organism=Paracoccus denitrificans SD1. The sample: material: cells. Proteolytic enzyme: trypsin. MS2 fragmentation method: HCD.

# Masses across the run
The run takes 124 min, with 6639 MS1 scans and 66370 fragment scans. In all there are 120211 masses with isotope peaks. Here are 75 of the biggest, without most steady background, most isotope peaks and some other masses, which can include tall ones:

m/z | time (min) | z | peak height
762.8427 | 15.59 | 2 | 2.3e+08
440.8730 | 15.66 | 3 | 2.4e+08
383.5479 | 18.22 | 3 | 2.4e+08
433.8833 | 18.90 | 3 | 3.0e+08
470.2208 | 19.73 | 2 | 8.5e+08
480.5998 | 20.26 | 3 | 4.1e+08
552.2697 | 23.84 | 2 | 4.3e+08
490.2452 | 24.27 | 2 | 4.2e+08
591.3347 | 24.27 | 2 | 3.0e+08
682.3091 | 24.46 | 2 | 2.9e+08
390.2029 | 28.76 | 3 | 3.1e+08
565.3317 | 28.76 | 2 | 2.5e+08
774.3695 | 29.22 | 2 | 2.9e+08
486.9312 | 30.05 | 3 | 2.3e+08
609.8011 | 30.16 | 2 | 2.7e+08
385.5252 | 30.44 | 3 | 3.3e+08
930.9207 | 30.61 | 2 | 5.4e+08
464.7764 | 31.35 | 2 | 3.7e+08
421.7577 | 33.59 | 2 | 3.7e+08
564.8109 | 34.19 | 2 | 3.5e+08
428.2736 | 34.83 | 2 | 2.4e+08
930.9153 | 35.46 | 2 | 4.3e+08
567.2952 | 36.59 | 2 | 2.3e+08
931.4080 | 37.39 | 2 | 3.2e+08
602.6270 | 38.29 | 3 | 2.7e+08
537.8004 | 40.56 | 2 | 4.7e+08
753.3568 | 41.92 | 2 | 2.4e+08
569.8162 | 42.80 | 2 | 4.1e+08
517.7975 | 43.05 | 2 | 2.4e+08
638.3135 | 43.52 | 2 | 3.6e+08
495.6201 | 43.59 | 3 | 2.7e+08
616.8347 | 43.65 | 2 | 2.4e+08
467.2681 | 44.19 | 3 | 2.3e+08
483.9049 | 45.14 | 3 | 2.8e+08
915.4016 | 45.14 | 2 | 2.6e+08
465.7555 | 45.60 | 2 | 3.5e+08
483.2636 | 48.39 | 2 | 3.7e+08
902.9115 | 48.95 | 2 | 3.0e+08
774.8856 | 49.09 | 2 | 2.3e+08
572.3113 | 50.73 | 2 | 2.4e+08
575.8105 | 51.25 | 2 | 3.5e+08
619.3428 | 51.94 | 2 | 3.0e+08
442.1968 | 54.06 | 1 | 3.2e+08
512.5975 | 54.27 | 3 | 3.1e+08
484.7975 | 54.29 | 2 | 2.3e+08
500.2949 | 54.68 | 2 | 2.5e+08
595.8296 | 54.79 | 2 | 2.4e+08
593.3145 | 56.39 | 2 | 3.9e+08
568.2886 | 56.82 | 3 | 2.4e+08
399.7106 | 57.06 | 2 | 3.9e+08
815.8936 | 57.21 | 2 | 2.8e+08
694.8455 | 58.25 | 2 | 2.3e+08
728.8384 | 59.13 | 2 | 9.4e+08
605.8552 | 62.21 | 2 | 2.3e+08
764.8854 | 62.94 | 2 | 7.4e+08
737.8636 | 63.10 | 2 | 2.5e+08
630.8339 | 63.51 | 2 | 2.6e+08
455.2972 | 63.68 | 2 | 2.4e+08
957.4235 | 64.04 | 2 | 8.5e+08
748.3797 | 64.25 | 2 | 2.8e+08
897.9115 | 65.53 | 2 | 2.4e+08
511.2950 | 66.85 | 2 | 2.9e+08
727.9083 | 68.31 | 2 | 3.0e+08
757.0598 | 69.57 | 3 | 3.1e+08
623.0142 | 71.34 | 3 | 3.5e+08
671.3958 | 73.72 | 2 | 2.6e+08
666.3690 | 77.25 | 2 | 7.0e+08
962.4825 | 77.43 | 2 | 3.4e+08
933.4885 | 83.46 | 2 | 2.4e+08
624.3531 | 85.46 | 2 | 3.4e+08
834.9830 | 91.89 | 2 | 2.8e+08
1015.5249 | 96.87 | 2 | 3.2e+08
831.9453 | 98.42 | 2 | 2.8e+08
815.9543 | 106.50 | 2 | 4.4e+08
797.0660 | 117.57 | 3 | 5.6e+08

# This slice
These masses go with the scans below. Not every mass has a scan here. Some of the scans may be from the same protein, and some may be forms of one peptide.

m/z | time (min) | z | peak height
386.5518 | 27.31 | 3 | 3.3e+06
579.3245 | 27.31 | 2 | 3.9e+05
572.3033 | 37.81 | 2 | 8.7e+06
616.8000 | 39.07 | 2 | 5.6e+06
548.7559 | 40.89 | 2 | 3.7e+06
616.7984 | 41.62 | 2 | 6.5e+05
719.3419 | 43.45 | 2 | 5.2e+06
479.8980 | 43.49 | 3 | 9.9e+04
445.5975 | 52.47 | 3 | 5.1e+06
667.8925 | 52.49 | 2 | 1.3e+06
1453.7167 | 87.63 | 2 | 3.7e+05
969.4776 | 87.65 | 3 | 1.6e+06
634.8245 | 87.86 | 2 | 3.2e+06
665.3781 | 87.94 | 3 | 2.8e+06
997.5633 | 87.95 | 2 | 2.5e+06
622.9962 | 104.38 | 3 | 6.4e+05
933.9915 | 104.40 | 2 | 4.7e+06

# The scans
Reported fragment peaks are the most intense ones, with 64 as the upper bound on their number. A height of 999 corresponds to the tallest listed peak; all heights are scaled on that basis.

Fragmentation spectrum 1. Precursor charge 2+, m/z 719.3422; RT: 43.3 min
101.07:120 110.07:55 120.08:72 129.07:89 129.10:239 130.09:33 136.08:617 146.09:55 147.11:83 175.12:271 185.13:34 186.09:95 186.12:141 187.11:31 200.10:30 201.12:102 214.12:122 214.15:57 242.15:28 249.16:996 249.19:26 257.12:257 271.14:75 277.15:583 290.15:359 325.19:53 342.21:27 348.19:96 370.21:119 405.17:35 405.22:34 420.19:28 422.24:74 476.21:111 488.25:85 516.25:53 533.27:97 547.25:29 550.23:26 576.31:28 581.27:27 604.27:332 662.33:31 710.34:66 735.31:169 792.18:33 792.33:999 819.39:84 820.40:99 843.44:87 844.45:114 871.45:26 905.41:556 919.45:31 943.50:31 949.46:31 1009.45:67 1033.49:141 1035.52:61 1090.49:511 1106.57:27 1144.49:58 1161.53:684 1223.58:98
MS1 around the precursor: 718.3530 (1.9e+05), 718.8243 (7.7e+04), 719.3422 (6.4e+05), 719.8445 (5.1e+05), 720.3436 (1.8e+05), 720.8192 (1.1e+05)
Peak labels:
175.12,y1
290.15,y2
405.17,y3
476.21,y4
547.25,y5
604.27,y6
735.31,y7
792.33,y8
905.41,y9
1090.49,y11
1161.53,y12
581.27,y12++
277.15,b2
348.19,b3
405.22,b4
533.27,b5
1144.49,y12-NH3
516.25,b5-NH3
249.16,a2
710.34,parent-H2O++
129.07,internal AG
185.13,internal LA
186.09,internal GQ
200.10,internal GAA
214.15,internal QL-CO
242.15,internal QL
257.12,internal AGQ
370.21,internal LAGQ
101.07,immonium Q
136.08,immonium Y
Sequence: YLAGQLGMGAADDR
Match probability: 99%
Other contenders: none
Protein: UDP-N-acetylmuramoylalanine--D-glutamate ligase (murD, A1AZK7)

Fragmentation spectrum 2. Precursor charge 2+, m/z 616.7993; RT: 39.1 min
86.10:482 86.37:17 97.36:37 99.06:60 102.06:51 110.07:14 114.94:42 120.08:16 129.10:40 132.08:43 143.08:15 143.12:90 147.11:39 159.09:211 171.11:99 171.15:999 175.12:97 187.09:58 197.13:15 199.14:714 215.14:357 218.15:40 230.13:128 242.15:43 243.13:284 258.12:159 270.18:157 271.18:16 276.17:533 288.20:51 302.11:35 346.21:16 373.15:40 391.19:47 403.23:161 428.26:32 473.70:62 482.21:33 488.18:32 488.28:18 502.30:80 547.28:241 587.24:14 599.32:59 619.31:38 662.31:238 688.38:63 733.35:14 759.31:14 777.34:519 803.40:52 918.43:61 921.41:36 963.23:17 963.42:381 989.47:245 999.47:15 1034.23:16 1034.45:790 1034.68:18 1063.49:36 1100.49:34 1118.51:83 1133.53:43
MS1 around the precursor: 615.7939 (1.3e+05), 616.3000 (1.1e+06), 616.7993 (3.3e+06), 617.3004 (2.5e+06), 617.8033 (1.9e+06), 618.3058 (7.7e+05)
Peak labels:
175.12,y1
276.17,y2
391.19,y3
547.28,y5
662.31,y6
777.34,y7
963.42,y8
482.21,y8++
1034.45,y9
1133.53,y10
199.14,b2
270.18,b3
473.70,y8-NH3++
171.15,a2
143.12,internal VA-CO
171.11,internal VA
230.13,internal AW-CO
258.12,internal AW
302.11,internal WD
373.15,internal AWD
159.09,immonium W
Sequence: VVAWDDGVDTR
Match probability: 99%
Other contenders: none
Protein: UDP-N-acetylmuramoylalanine--D-glutamate ligase (murD, A1AZK7)
Likely co-fragmented peptide: IEADDWVGQAK (2+, m/z 616.30): y1 147.11, y2 218.15, b2 243.13, y3 346.21, y4 403.23, y5 502.30, y6 688.38, y8 918.43, y9 989.47, y10 1118.51

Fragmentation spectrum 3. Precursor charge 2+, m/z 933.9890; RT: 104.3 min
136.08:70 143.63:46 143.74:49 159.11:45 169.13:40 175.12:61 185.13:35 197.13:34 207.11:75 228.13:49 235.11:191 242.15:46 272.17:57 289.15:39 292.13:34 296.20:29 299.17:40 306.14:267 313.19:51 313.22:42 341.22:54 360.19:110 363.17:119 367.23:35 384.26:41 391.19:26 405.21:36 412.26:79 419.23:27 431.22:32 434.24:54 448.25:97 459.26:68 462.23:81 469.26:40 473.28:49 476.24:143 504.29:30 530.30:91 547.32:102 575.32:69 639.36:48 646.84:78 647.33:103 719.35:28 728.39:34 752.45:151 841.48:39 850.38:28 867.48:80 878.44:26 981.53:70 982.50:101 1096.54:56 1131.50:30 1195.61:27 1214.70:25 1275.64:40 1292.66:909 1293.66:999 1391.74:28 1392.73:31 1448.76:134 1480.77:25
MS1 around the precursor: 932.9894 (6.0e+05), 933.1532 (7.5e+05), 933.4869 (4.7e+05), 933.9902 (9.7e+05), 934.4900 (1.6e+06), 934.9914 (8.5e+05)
Peak labels:
175.12,y1
469.26,y3
639.36,y5
752.45,y6
867.48,y7
981.53,y8
1096.54,y9
1195.61,y10
1292.66,y11
646.84,y11++
1391.74,y12
1448.76,y13
235.11,b2
306.14,b3
419.23,b4
476.24,b5
575.32,b6
1275.64,y11-NH3
982.50,b10-H2O
207.11,a2
448.25,a5
547.32,a6
169.13,internal VP-CO
185.13,internal AL
197.13,internal VP
242.15,internal ALG
296.20,internal VPV
341.22,internal ALGV
367.23,internal LGVP
405.21,internal YALG
136.08,immonium Y
647.33,y11++ iso1
1293.66,y11 iso1
1392.73,y12 iso1
Sequence: AYALGVPVDNDIGLFFR
Match probability: 99%
Other contenders: none
Protein: UDP-N-acetylmuramoylalanine--D-glutamate ligase (murD, A1AZK7)

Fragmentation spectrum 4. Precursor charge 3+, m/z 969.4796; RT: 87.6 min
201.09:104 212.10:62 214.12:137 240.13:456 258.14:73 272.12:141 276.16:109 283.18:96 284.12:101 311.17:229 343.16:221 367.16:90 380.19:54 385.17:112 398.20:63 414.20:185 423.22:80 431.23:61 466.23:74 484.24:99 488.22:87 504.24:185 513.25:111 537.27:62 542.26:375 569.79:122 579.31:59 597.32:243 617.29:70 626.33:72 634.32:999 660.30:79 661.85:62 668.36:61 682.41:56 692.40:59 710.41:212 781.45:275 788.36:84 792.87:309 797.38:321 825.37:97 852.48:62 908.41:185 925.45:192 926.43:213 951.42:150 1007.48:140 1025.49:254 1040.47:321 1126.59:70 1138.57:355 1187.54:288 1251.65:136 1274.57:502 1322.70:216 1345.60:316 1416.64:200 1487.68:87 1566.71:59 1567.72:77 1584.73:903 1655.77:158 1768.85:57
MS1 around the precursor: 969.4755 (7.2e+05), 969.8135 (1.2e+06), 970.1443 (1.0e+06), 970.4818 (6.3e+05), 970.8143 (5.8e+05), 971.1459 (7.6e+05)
Peak labels:
276.16,y2
423.22,y3
537.27,y4
634.32,y5
797.38,y6
925.45,y7
1040.47,y8
1187.54,y9
1274.57,y10
1345.60,y11
1416.64,y12
1487.68,y13
1584.73,y14
792.87,y14++
1655.77,y15
1768.85,y16
214.12,b3
343.16,b4
414.20,b5
542.26,b6
825.37,b9
1025.49,b11
1138.57,b12
1251.65,b13
1322.70,b14
258.14,y2-H2O
617.29,y5-NH3
1566.71,y14-H2O
1567.72,y14-NH3
908.41,b10-H2O
1007.48,b11-H2O
201.09,internal AE
212.10,internal PN
240.13,internal APA
272.12,internal AAE
284.12,internal PGE
311.17,internal APAA
385.17,internal PGET
398.20,internal PAAAS
484.24,internal PGETV
488.22,internal PNFE
597.32,internal PGETVL
Sequence: AAAEAQPGETVLLAPAAASFDQYPNFEK
Match probability: 99%
Other contenders: none
Protein: UDP-N-acetylmuramoylalanine--D-glutamate ligase (murD, A1AZK7)

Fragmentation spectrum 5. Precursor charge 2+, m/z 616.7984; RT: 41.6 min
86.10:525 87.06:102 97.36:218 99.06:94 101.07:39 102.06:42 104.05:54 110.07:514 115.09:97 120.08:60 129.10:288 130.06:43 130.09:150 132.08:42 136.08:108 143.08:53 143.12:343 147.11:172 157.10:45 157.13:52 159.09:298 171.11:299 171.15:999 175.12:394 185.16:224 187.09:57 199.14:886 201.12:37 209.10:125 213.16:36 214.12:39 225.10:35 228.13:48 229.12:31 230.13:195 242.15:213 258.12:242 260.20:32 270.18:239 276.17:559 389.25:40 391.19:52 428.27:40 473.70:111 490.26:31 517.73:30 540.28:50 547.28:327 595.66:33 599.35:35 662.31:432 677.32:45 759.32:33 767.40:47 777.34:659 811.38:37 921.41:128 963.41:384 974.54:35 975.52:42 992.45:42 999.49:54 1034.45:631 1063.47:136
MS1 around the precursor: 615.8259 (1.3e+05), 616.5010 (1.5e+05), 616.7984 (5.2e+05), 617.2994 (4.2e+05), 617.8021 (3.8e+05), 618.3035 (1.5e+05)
The same precursor as scan 2, but 3 min later. Shared peaks include that scan's y1, y2, y3, y5, y6, y7, y8 and y9.
Peak labels:
175.12,y1
276.17,y2
391.19,y3
490.26,y4
547.28,y5
662.31,y6
777.34,y7
963.41,y8
1034.45,y9
517.73,y9++
199.14,b2
270.18,b3
473.70,y8-NH3++
171.15,a2
129.10,internal GV-CO
143.12,internal VA-CO
157.10,internal GV
171.11,internal VA
230.13,internal AW-CO
258.12,internal AW
159.09,immonium W
Sequence: VVAWDDGVDTR
Match probability: 99%
Other contenders: none
Protein: UDP-N-acetylmuramoylalanine--D-glutamate ligase (murD, A1AZK7)

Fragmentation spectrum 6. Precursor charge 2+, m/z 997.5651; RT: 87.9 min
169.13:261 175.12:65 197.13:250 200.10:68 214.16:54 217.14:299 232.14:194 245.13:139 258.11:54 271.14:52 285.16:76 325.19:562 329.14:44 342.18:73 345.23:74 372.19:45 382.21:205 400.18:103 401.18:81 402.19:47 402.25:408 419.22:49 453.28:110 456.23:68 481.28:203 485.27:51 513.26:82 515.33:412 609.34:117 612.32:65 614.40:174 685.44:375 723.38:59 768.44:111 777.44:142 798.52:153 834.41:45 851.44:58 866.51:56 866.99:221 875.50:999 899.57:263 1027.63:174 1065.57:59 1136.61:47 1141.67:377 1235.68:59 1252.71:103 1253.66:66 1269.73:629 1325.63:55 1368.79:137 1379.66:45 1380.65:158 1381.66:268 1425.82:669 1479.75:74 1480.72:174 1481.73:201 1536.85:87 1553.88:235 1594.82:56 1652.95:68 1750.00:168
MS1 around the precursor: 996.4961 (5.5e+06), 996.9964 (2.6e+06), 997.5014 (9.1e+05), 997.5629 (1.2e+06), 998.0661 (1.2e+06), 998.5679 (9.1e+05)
Peak labels:
175.12,y1
232.14,y2
345.23,y3
402.25,y4
515.33,y5
614.40,y6
685.44,y7
798.52,y8
899.57,y9
1027.63,y10
1141.67,y11
1269.73,y12
1368.79,y13
1425.82,y14
1553.88,y15
777.44,y15++
1652.95,y16
1750.00,y17
875.50,y17++
245.13,b2
342.18,b3
1252.71,y12-NH3
1536.85,y15-NH3
768.44,y15-H2O++
866.99,y17-NH3++
217.14,a2
169.13,internal PV-CO
197.13,internal PV
285.16,internal VQG
325.19,internal PVQ
382.21,internal PVQG
481.28,internal PVQGV
609.34,internal PVQGVQ
Sequence: MIPVQGVQNQTIAVLGLGR
Match probability: 99%
Other contenders: none
Protein: UDP-N-acetylmuramoylalanine--D-glutamate ligase (murD, A1AZK7)

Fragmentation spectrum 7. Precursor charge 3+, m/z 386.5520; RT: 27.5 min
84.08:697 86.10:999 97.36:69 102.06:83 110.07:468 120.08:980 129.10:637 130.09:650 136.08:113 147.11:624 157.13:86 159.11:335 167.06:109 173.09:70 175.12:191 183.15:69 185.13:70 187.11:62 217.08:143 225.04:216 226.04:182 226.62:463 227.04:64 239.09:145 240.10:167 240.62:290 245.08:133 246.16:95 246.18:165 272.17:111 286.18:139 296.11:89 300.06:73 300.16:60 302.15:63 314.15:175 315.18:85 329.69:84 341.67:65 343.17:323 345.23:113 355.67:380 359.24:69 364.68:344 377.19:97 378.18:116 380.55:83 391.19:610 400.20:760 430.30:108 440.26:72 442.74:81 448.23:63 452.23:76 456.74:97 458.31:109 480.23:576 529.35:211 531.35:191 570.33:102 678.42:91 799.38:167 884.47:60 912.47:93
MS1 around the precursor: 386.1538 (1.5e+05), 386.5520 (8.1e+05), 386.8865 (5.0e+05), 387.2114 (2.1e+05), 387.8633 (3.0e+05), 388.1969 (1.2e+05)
Peak labels:
147.11,y1
246.18,y2
430.30,y4
531.35,y5
678.42,y6
343.17,b3
480.23,b4
240.62,b4++
314.15,b5++
364.68,b6++
799.38,b7
400.20,b7++
912.47,b8
456.74,b8++
129.10,y1-H2O
130.09,y1-NH3
355.67,b6-H2O++
391.19,b7-H2O++
315.18,a3
452.23,a4
884.47,a8
380.55,parent-H2O+++
157.13,internal AL-CO
173.09,internal TA
185.13,internal AL
286.18,internal TAL
84.08,immonium K-NH3
86.10,immonium L/I
102.06,immonium E
110.07,immonium H
120.08,immonium F
Sequence: RGEHFTALVK
Match probability: 99%
Other contenders: none
Protein: UDP-N-acetylmuramoylalanine--D-glutamate ligase (murD, A1AZK7)

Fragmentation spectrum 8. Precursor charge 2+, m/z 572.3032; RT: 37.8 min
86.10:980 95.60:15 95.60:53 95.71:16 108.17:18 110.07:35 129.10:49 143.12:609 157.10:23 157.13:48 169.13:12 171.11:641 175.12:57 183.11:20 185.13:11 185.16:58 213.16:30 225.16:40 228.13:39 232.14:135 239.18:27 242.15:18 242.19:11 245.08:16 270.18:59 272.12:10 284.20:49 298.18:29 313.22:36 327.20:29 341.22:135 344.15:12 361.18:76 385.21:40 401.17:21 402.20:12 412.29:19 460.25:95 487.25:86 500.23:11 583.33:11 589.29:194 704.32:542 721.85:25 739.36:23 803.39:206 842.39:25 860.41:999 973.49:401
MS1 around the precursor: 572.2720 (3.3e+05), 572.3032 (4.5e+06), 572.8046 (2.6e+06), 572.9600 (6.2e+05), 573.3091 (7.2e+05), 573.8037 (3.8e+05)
Peak labels:
175.12,y1
232.14,y2
361.18,y3
460.25,y4
589.29,y5
704.32,y6
803.39,y7
402.20,y7++
860.41,y8
973.49,y9
487.25,y9++
171.11,b2
284.20,b3
341.22,b4
344.15,y6-NH3++
842.39,y8-H2O
143.12,a2
313.22,a4
129.10,internal GV-CO
157.10,internal GV
185.16,internal VI-CO
213.16,internal VI
245.08,internal DE
270.18,internal VIG
272.12,internal GVD
385.21,internal IGVD
401.17,internal GVDE
86.10,immonium L/I
Sequence: AVIGVDEVEGR
Match probability: 99%
Other contenders: none
Protein: UDP-N-acetylmuramoylalanine--D-glutamate ligase (murD, A1AZK7)

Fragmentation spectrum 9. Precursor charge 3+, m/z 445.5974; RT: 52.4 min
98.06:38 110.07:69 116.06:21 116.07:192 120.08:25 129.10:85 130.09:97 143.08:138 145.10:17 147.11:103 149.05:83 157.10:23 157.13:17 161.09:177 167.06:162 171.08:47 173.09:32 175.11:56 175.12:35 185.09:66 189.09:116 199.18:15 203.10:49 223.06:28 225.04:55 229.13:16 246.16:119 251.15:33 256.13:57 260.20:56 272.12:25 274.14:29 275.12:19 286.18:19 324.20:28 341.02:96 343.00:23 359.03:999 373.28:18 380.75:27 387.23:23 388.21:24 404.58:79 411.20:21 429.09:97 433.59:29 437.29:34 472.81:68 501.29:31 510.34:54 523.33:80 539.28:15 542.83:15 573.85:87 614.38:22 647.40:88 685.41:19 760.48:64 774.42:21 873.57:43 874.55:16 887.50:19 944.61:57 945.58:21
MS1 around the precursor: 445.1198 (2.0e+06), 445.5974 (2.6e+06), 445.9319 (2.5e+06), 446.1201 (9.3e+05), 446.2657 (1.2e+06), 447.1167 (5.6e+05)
Peak labels:
147.11,y1
260.20,y2
373.28,y3
510.34,y4
647.40,y5
324.20,y5++
760.48,y6
380.75,y6++
873.57,y7
437.29,y7++
944.61,y8
472.81,y8++
523.33,y9++
573.85,y10++
189.09,b2
130.09,y1-NH3
171.08,b2-H2O
272.12,b3-H2O
161.09,a2
256.13,internal TTA-H2O
274.14,internal TTA
286.18,internal TAL
387.23,internal TTAL
388.21,internal IHH
501.29,internal LIHH
110.07,immonium H
Sequence: STTTALIHHILK
Match probability: 99%
Other contenders: none
Protein: UDP-N-acetylmuramoylalanine--D-glutamate ligase (murD, A1AZK7)

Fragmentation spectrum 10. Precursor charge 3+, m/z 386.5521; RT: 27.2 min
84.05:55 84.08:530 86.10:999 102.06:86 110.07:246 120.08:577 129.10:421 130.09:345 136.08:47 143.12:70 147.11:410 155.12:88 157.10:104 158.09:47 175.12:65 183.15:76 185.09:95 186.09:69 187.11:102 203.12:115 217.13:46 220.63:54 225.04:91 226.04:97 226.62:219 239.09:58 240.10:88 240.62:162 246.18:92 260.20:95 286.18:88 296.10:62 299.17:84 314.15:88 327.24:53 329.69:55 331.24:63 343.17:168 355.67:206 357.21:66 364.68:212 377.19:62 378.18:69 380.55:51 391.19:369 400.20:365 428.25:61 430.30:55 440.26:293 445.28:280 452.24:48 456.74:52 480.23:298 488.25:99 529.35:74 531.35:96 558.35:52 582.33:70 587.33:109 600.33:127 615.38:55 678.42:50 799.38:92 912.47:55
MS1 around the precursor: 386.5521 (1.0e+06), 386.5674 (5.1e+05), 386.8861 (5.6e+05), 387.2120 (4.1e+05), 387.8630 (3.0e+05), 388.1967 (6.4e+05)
Same precursor as scan 7 and at about the same time. The peaks in common include scan 7's b7++, b8, b8++, y1, y2, y4, y5 and y6.
Peak labels:
147.11,y1
246.18,y2
430.30,y4
531.35,y5
678.42,y6
343.17,b3
480.23,b4
240.62,b4++
314.15,b5++
364.68,b6++
799.38,b7
400.20,b7++
912.47,b8
456.74,b8++
129.10,y1-H2O
130.09,y1-NH3
355.67,b6-H2O++
391.19,b7-H2O++
452.24,a4
380.55,parent-H2O+++
286.18,internal TAL
84.05,immonium E-H2O
84.08,immonium K-NH3
86.10,immonium L/I
102.06,immonium E
110.07,immonium H
120.08,immonium F
Sequence: RGEHFTALVK
Match probability: 99%
Other contenders: none
Protein: UDP-N-acetylmuramoylalanine--D-glutamate ligase (murD, A1AZK7)

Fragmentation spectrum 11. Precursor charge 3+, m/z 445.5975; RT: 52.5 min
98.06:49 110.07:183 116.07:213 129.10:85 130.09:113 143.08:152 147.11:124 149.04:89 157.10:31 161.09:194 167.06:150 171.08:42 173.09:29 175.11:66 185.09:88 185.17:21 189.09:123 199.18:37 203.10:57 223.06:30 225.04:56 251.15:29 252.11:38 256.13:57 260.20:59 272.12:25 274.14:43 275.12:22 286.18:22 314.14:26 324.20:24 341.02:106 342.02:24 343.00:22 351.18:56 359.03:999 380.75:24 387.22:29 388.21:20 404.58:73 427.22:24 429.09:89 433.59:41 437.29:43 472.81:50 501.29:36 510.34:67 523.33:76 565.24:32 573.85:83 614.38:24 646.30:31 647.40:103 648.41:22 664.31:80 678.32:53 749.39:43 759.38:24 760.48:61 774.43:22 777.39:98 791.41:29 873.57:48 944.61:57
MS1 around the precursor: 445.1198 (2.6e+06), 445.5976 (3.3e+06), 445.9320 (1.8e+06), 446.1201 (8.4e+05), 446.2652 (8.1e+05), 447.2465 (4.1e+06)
Same precursor as scan 9 and at about the same time. Shared peaks include scan 9's y6, y6++, y7, y7++, y8, y8++, y9++ and y10++.
Peak labels:
147.11,y1
260.20,y2
510.34,y4
647.40,y5
324.20,y5++
760.48,y6
380.75,y6++
873.57,y7
437.29,y7++
944.61,y8
472.81,y8++
523.33,y9++
573.85,y10++
189.09,b2
129.10,y1-H2O
130.09,y1-NH3
171.08,b2-H2O
272.12,b3-H2O
161.09,a2
256.13,internal TTA-H2O
274.14,internal TTA
286.18,internal TAL
387.22,internal TTAL
388.21,internal IHH
501.29,internal LIHH
110.07,immonium H
Sequence: STTTALIHHILK
Match probability: 99%
Other contenders: none
Protein: UDP-N-acetylmuramoylalanine--D-glutamate ligase (murD, A1AZK7)

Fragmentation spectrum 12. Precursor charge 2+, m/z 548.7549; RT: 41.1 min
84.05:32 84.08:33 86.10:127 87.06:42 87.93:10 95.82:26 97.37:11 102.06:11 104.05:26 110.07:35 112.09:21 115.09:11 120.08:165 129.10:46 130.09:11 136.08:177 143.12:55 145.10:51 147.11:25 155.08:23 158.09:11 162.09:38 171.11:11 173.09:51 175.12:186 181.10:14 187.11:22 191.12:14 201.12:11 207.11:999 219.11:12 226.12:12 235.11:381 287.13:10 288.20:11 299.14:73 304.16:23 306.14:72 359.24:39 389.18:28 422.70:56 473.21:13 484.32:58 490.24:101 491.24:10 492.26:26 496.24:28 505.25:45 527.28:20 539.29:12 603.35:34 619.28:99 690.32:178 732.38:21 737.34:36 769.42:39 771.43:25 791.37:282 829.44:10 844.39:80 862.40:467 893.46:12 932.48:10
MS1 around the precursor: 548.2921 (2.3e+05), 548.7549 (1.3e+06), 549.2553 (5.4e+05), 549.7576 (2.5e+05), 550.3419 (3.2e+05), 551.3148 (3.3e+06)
Peak labels:
175.12,y1
304.16,y2
490.24,y3
619.28,y4
690.32,y5
791.37,y6
862.40,y7
235.11,b2
306.14,b3
158.09,y1-NH3
287.13,y2-NH3
473.21,y3-NH3
844.39,y7-H2O
422.70,y7-H2O++
496.24,y8-H2O++
389.18,b4-H2O
207.11,a2
145.10,internal AT-CO
155.08,internal AT-H2O
173.09,internal AT
191.12,internal FA-CO
219.11,internal FA
84.05,immonium E-H2O
102.06,immonium E
112.09,immonium R-NH3
120.08,immonium F
Sequence: SFATAEWER
Match probability: 99%
Other contenders: none
Protein: UDP-N-acetylmuramoylalanine--D-glutamate ligase (murD, A1AZK7)

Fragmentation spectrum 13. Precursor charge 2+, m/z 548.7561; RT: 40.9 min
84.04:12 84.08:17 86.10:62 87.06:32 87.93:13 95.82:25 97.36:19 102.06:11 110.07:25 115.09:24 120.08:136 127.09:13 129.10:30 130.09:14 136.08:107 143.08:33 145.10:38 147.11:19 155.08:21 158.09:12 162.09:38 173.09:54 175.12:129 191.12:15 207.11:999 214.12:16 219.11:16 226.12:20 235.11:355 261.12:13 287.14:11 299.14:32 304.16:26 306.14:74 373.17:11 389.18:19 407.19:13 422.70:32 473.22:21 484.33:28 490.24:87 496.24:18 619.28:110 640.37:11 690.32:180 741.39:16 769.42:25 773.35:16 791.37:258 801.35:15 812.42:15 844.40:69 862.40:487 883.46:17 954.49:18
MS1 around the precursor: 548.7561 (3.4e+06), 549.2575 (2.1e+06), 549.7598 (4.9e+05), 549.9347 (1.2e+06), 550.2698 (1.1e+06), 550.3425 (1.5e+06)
Same precursor as scan 12 and at about the same time. The peaks in common include that scan's b3, y1, y2, y3, y4, y5, y6 and y7.
Peak labels:
175.12,y1
304.16,y2
490.24,y3
619.28,y4
690.32,y5
791.37,y6
862.40,y7
235.11,b2
306.14,b3
407.19,b4
158.09,y1-NH3
287.14,y2-NH3
473.22,y3-NH3
773.35,y6-H2O
844.40,y7-H2O
422.70,y7-H2O++
496.24,y8-H2O++
389.18,b4-H2O
207.11,a2
145.10,internal AT-CO
155.08,internal AT-H2O
173.09,internal AT
191.12,internal FA-CO
219.11,internal FA
373.17,internal ATAE
84.04,immonium E-H2O
102.06,immonium E
120.08,immonium F
Sequence: SFATAEWER
Match probability: 99%
Other contenders: none
Protein: UDP-N-acetylmuramoylalanine--D-glutamate ligase (murD, A1AZK7)

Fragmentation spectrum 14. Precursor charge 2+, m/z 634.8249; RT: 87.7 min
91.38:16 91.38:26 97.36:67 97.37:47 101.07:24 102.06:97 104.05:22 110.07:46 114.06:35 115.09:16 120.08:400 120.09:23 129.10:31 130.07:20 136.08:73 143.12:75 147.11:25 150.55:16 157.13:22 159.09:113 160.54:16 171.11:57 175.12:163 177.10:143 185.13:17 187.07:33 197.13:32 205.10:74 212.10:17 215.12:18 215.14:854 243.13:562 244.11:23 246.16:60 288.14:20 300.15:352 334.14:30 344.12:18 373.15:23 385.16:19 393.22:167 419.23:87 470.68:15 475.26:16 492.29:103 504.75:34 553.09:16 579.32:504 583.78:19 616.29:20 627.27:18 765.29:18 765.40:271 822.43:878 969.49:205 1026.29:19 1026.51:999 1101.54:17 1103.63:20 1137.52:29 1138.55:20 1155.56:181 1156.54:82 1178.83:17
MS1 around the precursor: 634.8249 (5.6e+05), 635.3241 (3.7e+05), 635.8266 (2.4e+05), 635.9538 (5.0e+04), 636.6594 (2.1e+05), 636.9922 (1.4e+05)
Peak labels:
175.12,y1
246.16,y2
393.22,y3
492.29,y4
579.32,y5
765.40,y6
822.43,y7
969.49,y8
1026.51,y9
1155.56,y10
243.13,b2
300.15,b3
475.26,y4-NH3
504.75,y9-H2O++
215.14,a2
177.10,internal GF-CO
187.07,internal EG
205.10,internal GF
244.11,internal GW
334.14,internal EGF
102.06,immonium E
120.08,immonium F
159.09,immonium W
Sequence: LEGFGWSVFAR
Match probability: 99%
Other contenders: none
Protein: UDP-N-acetylmuramoylalanine--D-glutamate ligase (murD, A1AZK7)

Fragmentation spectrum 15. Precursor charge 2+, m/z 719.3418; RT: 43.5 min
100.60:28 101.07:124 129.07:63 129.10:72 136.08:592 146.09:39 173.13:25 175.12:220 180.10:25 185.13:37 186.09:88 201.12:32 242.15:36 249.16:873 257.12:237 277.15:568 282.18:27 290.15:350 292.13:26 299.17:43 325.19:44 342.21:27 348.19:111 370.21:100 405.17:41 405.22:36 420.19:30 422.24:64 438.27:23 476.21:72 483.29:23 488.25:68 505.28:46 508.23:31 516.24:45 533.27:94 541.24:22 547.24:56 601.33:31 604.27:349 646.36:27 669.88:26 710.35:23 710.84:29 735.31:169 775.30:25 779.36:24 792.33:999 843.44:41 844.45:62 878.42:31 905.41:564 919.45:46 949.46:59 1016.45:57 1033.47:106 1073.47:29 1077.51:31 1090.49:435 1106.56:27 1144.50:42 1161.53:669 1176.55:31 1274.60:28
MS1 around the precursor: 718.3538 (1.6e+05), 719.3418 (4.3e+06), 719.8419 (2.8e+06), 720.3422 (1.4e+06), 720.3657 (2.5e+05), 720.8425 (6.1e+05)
The same precursor as scan 1 and at about the same time. Shared peaks include scan 1's y4, y5, y6, y7, y8, y9, y11 and y12.
Peak labels:
175.12,y1
290.15,y2
405.17,y3
476.21,y4
547.24,y5
604.27,y6
735.31,y7
792.33,y8
905.41,y9
1033.47,y10
1090.49,y11
1161.53,y12
1274.60,y13
277.15,b2
348.19,b3
533.27,b5
646.36,b6
775.30,y8-NH3
1016.45,y10-NH3
508.23,y10-H2O++
1073.47,y11-NH3
1144.50,y12-NH3
516.24,b5-NH3
249.16,a2
505.28,a5
710.84,parent-NH3++
129.07,internal AG
185.13,internal LA
186.09,internal GQ
242.15,internal QL
257.12,internal AGQ
299.17,internal GQL
370.21,internal LAGQ
101.07,immonium Q
136.08,immonium Y
Sequence: YLAGQLGMGAADDR
Match probability: 99%
Other contenders: none
Protein: UDP-N-acetylmuramoylalanine--D-glutamate ligase (murD, A1AZK7)

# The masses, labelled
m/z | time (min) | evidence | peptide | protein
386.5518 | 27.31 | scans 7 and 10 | RGEHFTALVK | murD
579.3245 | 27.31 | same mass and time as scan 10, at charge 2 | RGEHFTALVK | murD
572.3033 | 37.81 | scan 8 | AVIGVDEVEGR | murD
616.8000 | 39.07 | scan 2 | VVAWDDGVDTR | murD
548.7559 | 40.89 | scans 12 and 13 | SFATAEWER | murD
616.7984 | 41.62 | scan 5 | VVAWDDGVDTR | murD
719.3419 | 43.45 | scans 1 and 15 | YLAGQLGMGAADDR | murD
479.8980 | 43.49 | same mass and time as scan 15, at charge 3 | YLAGQLGMGAADDR | murD
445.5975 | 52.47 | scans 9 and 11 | STTTALIHHILK | murD
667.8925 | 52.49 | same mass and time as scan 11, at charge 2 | STTTALIHHILK | murD
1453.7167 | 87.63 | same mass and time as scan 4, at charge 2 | AAAEAQPGETVLLAPAAASFDQYPNFEK | murD
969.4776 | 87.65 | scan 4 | AAAEAQPGETVLLAPAAASFDQYPNFEK | murD
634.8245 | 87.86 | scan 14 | LEGFGWSVFAR | murD
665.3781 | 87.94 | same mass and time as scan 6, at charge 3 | MIPVQGVQNQTIAVLGLGR | murD
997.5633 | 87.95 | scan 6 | MIPVQGVQNQTIAVLGLGR | murD
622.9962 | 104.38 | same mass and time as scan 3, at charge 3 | AYALGVPVDNDIGLFFR | murD
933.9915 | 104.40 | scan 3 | AYALGVPVDNDIGLFFR | murD

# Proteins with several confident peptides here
- Scans 1, 2, 3, 4, 5, 6, 7, 8, 9, 10, 11, 12, 13, 14 and 15: 10 peptides of UDP-N-acetylmuramoylalanine--D-glutamate ligase (murD, A1AZK7). These scans cover residues 1-19, 35-45, 90-115, 132-143, 226-250, 260-270 and 425-462 of its 466 residues.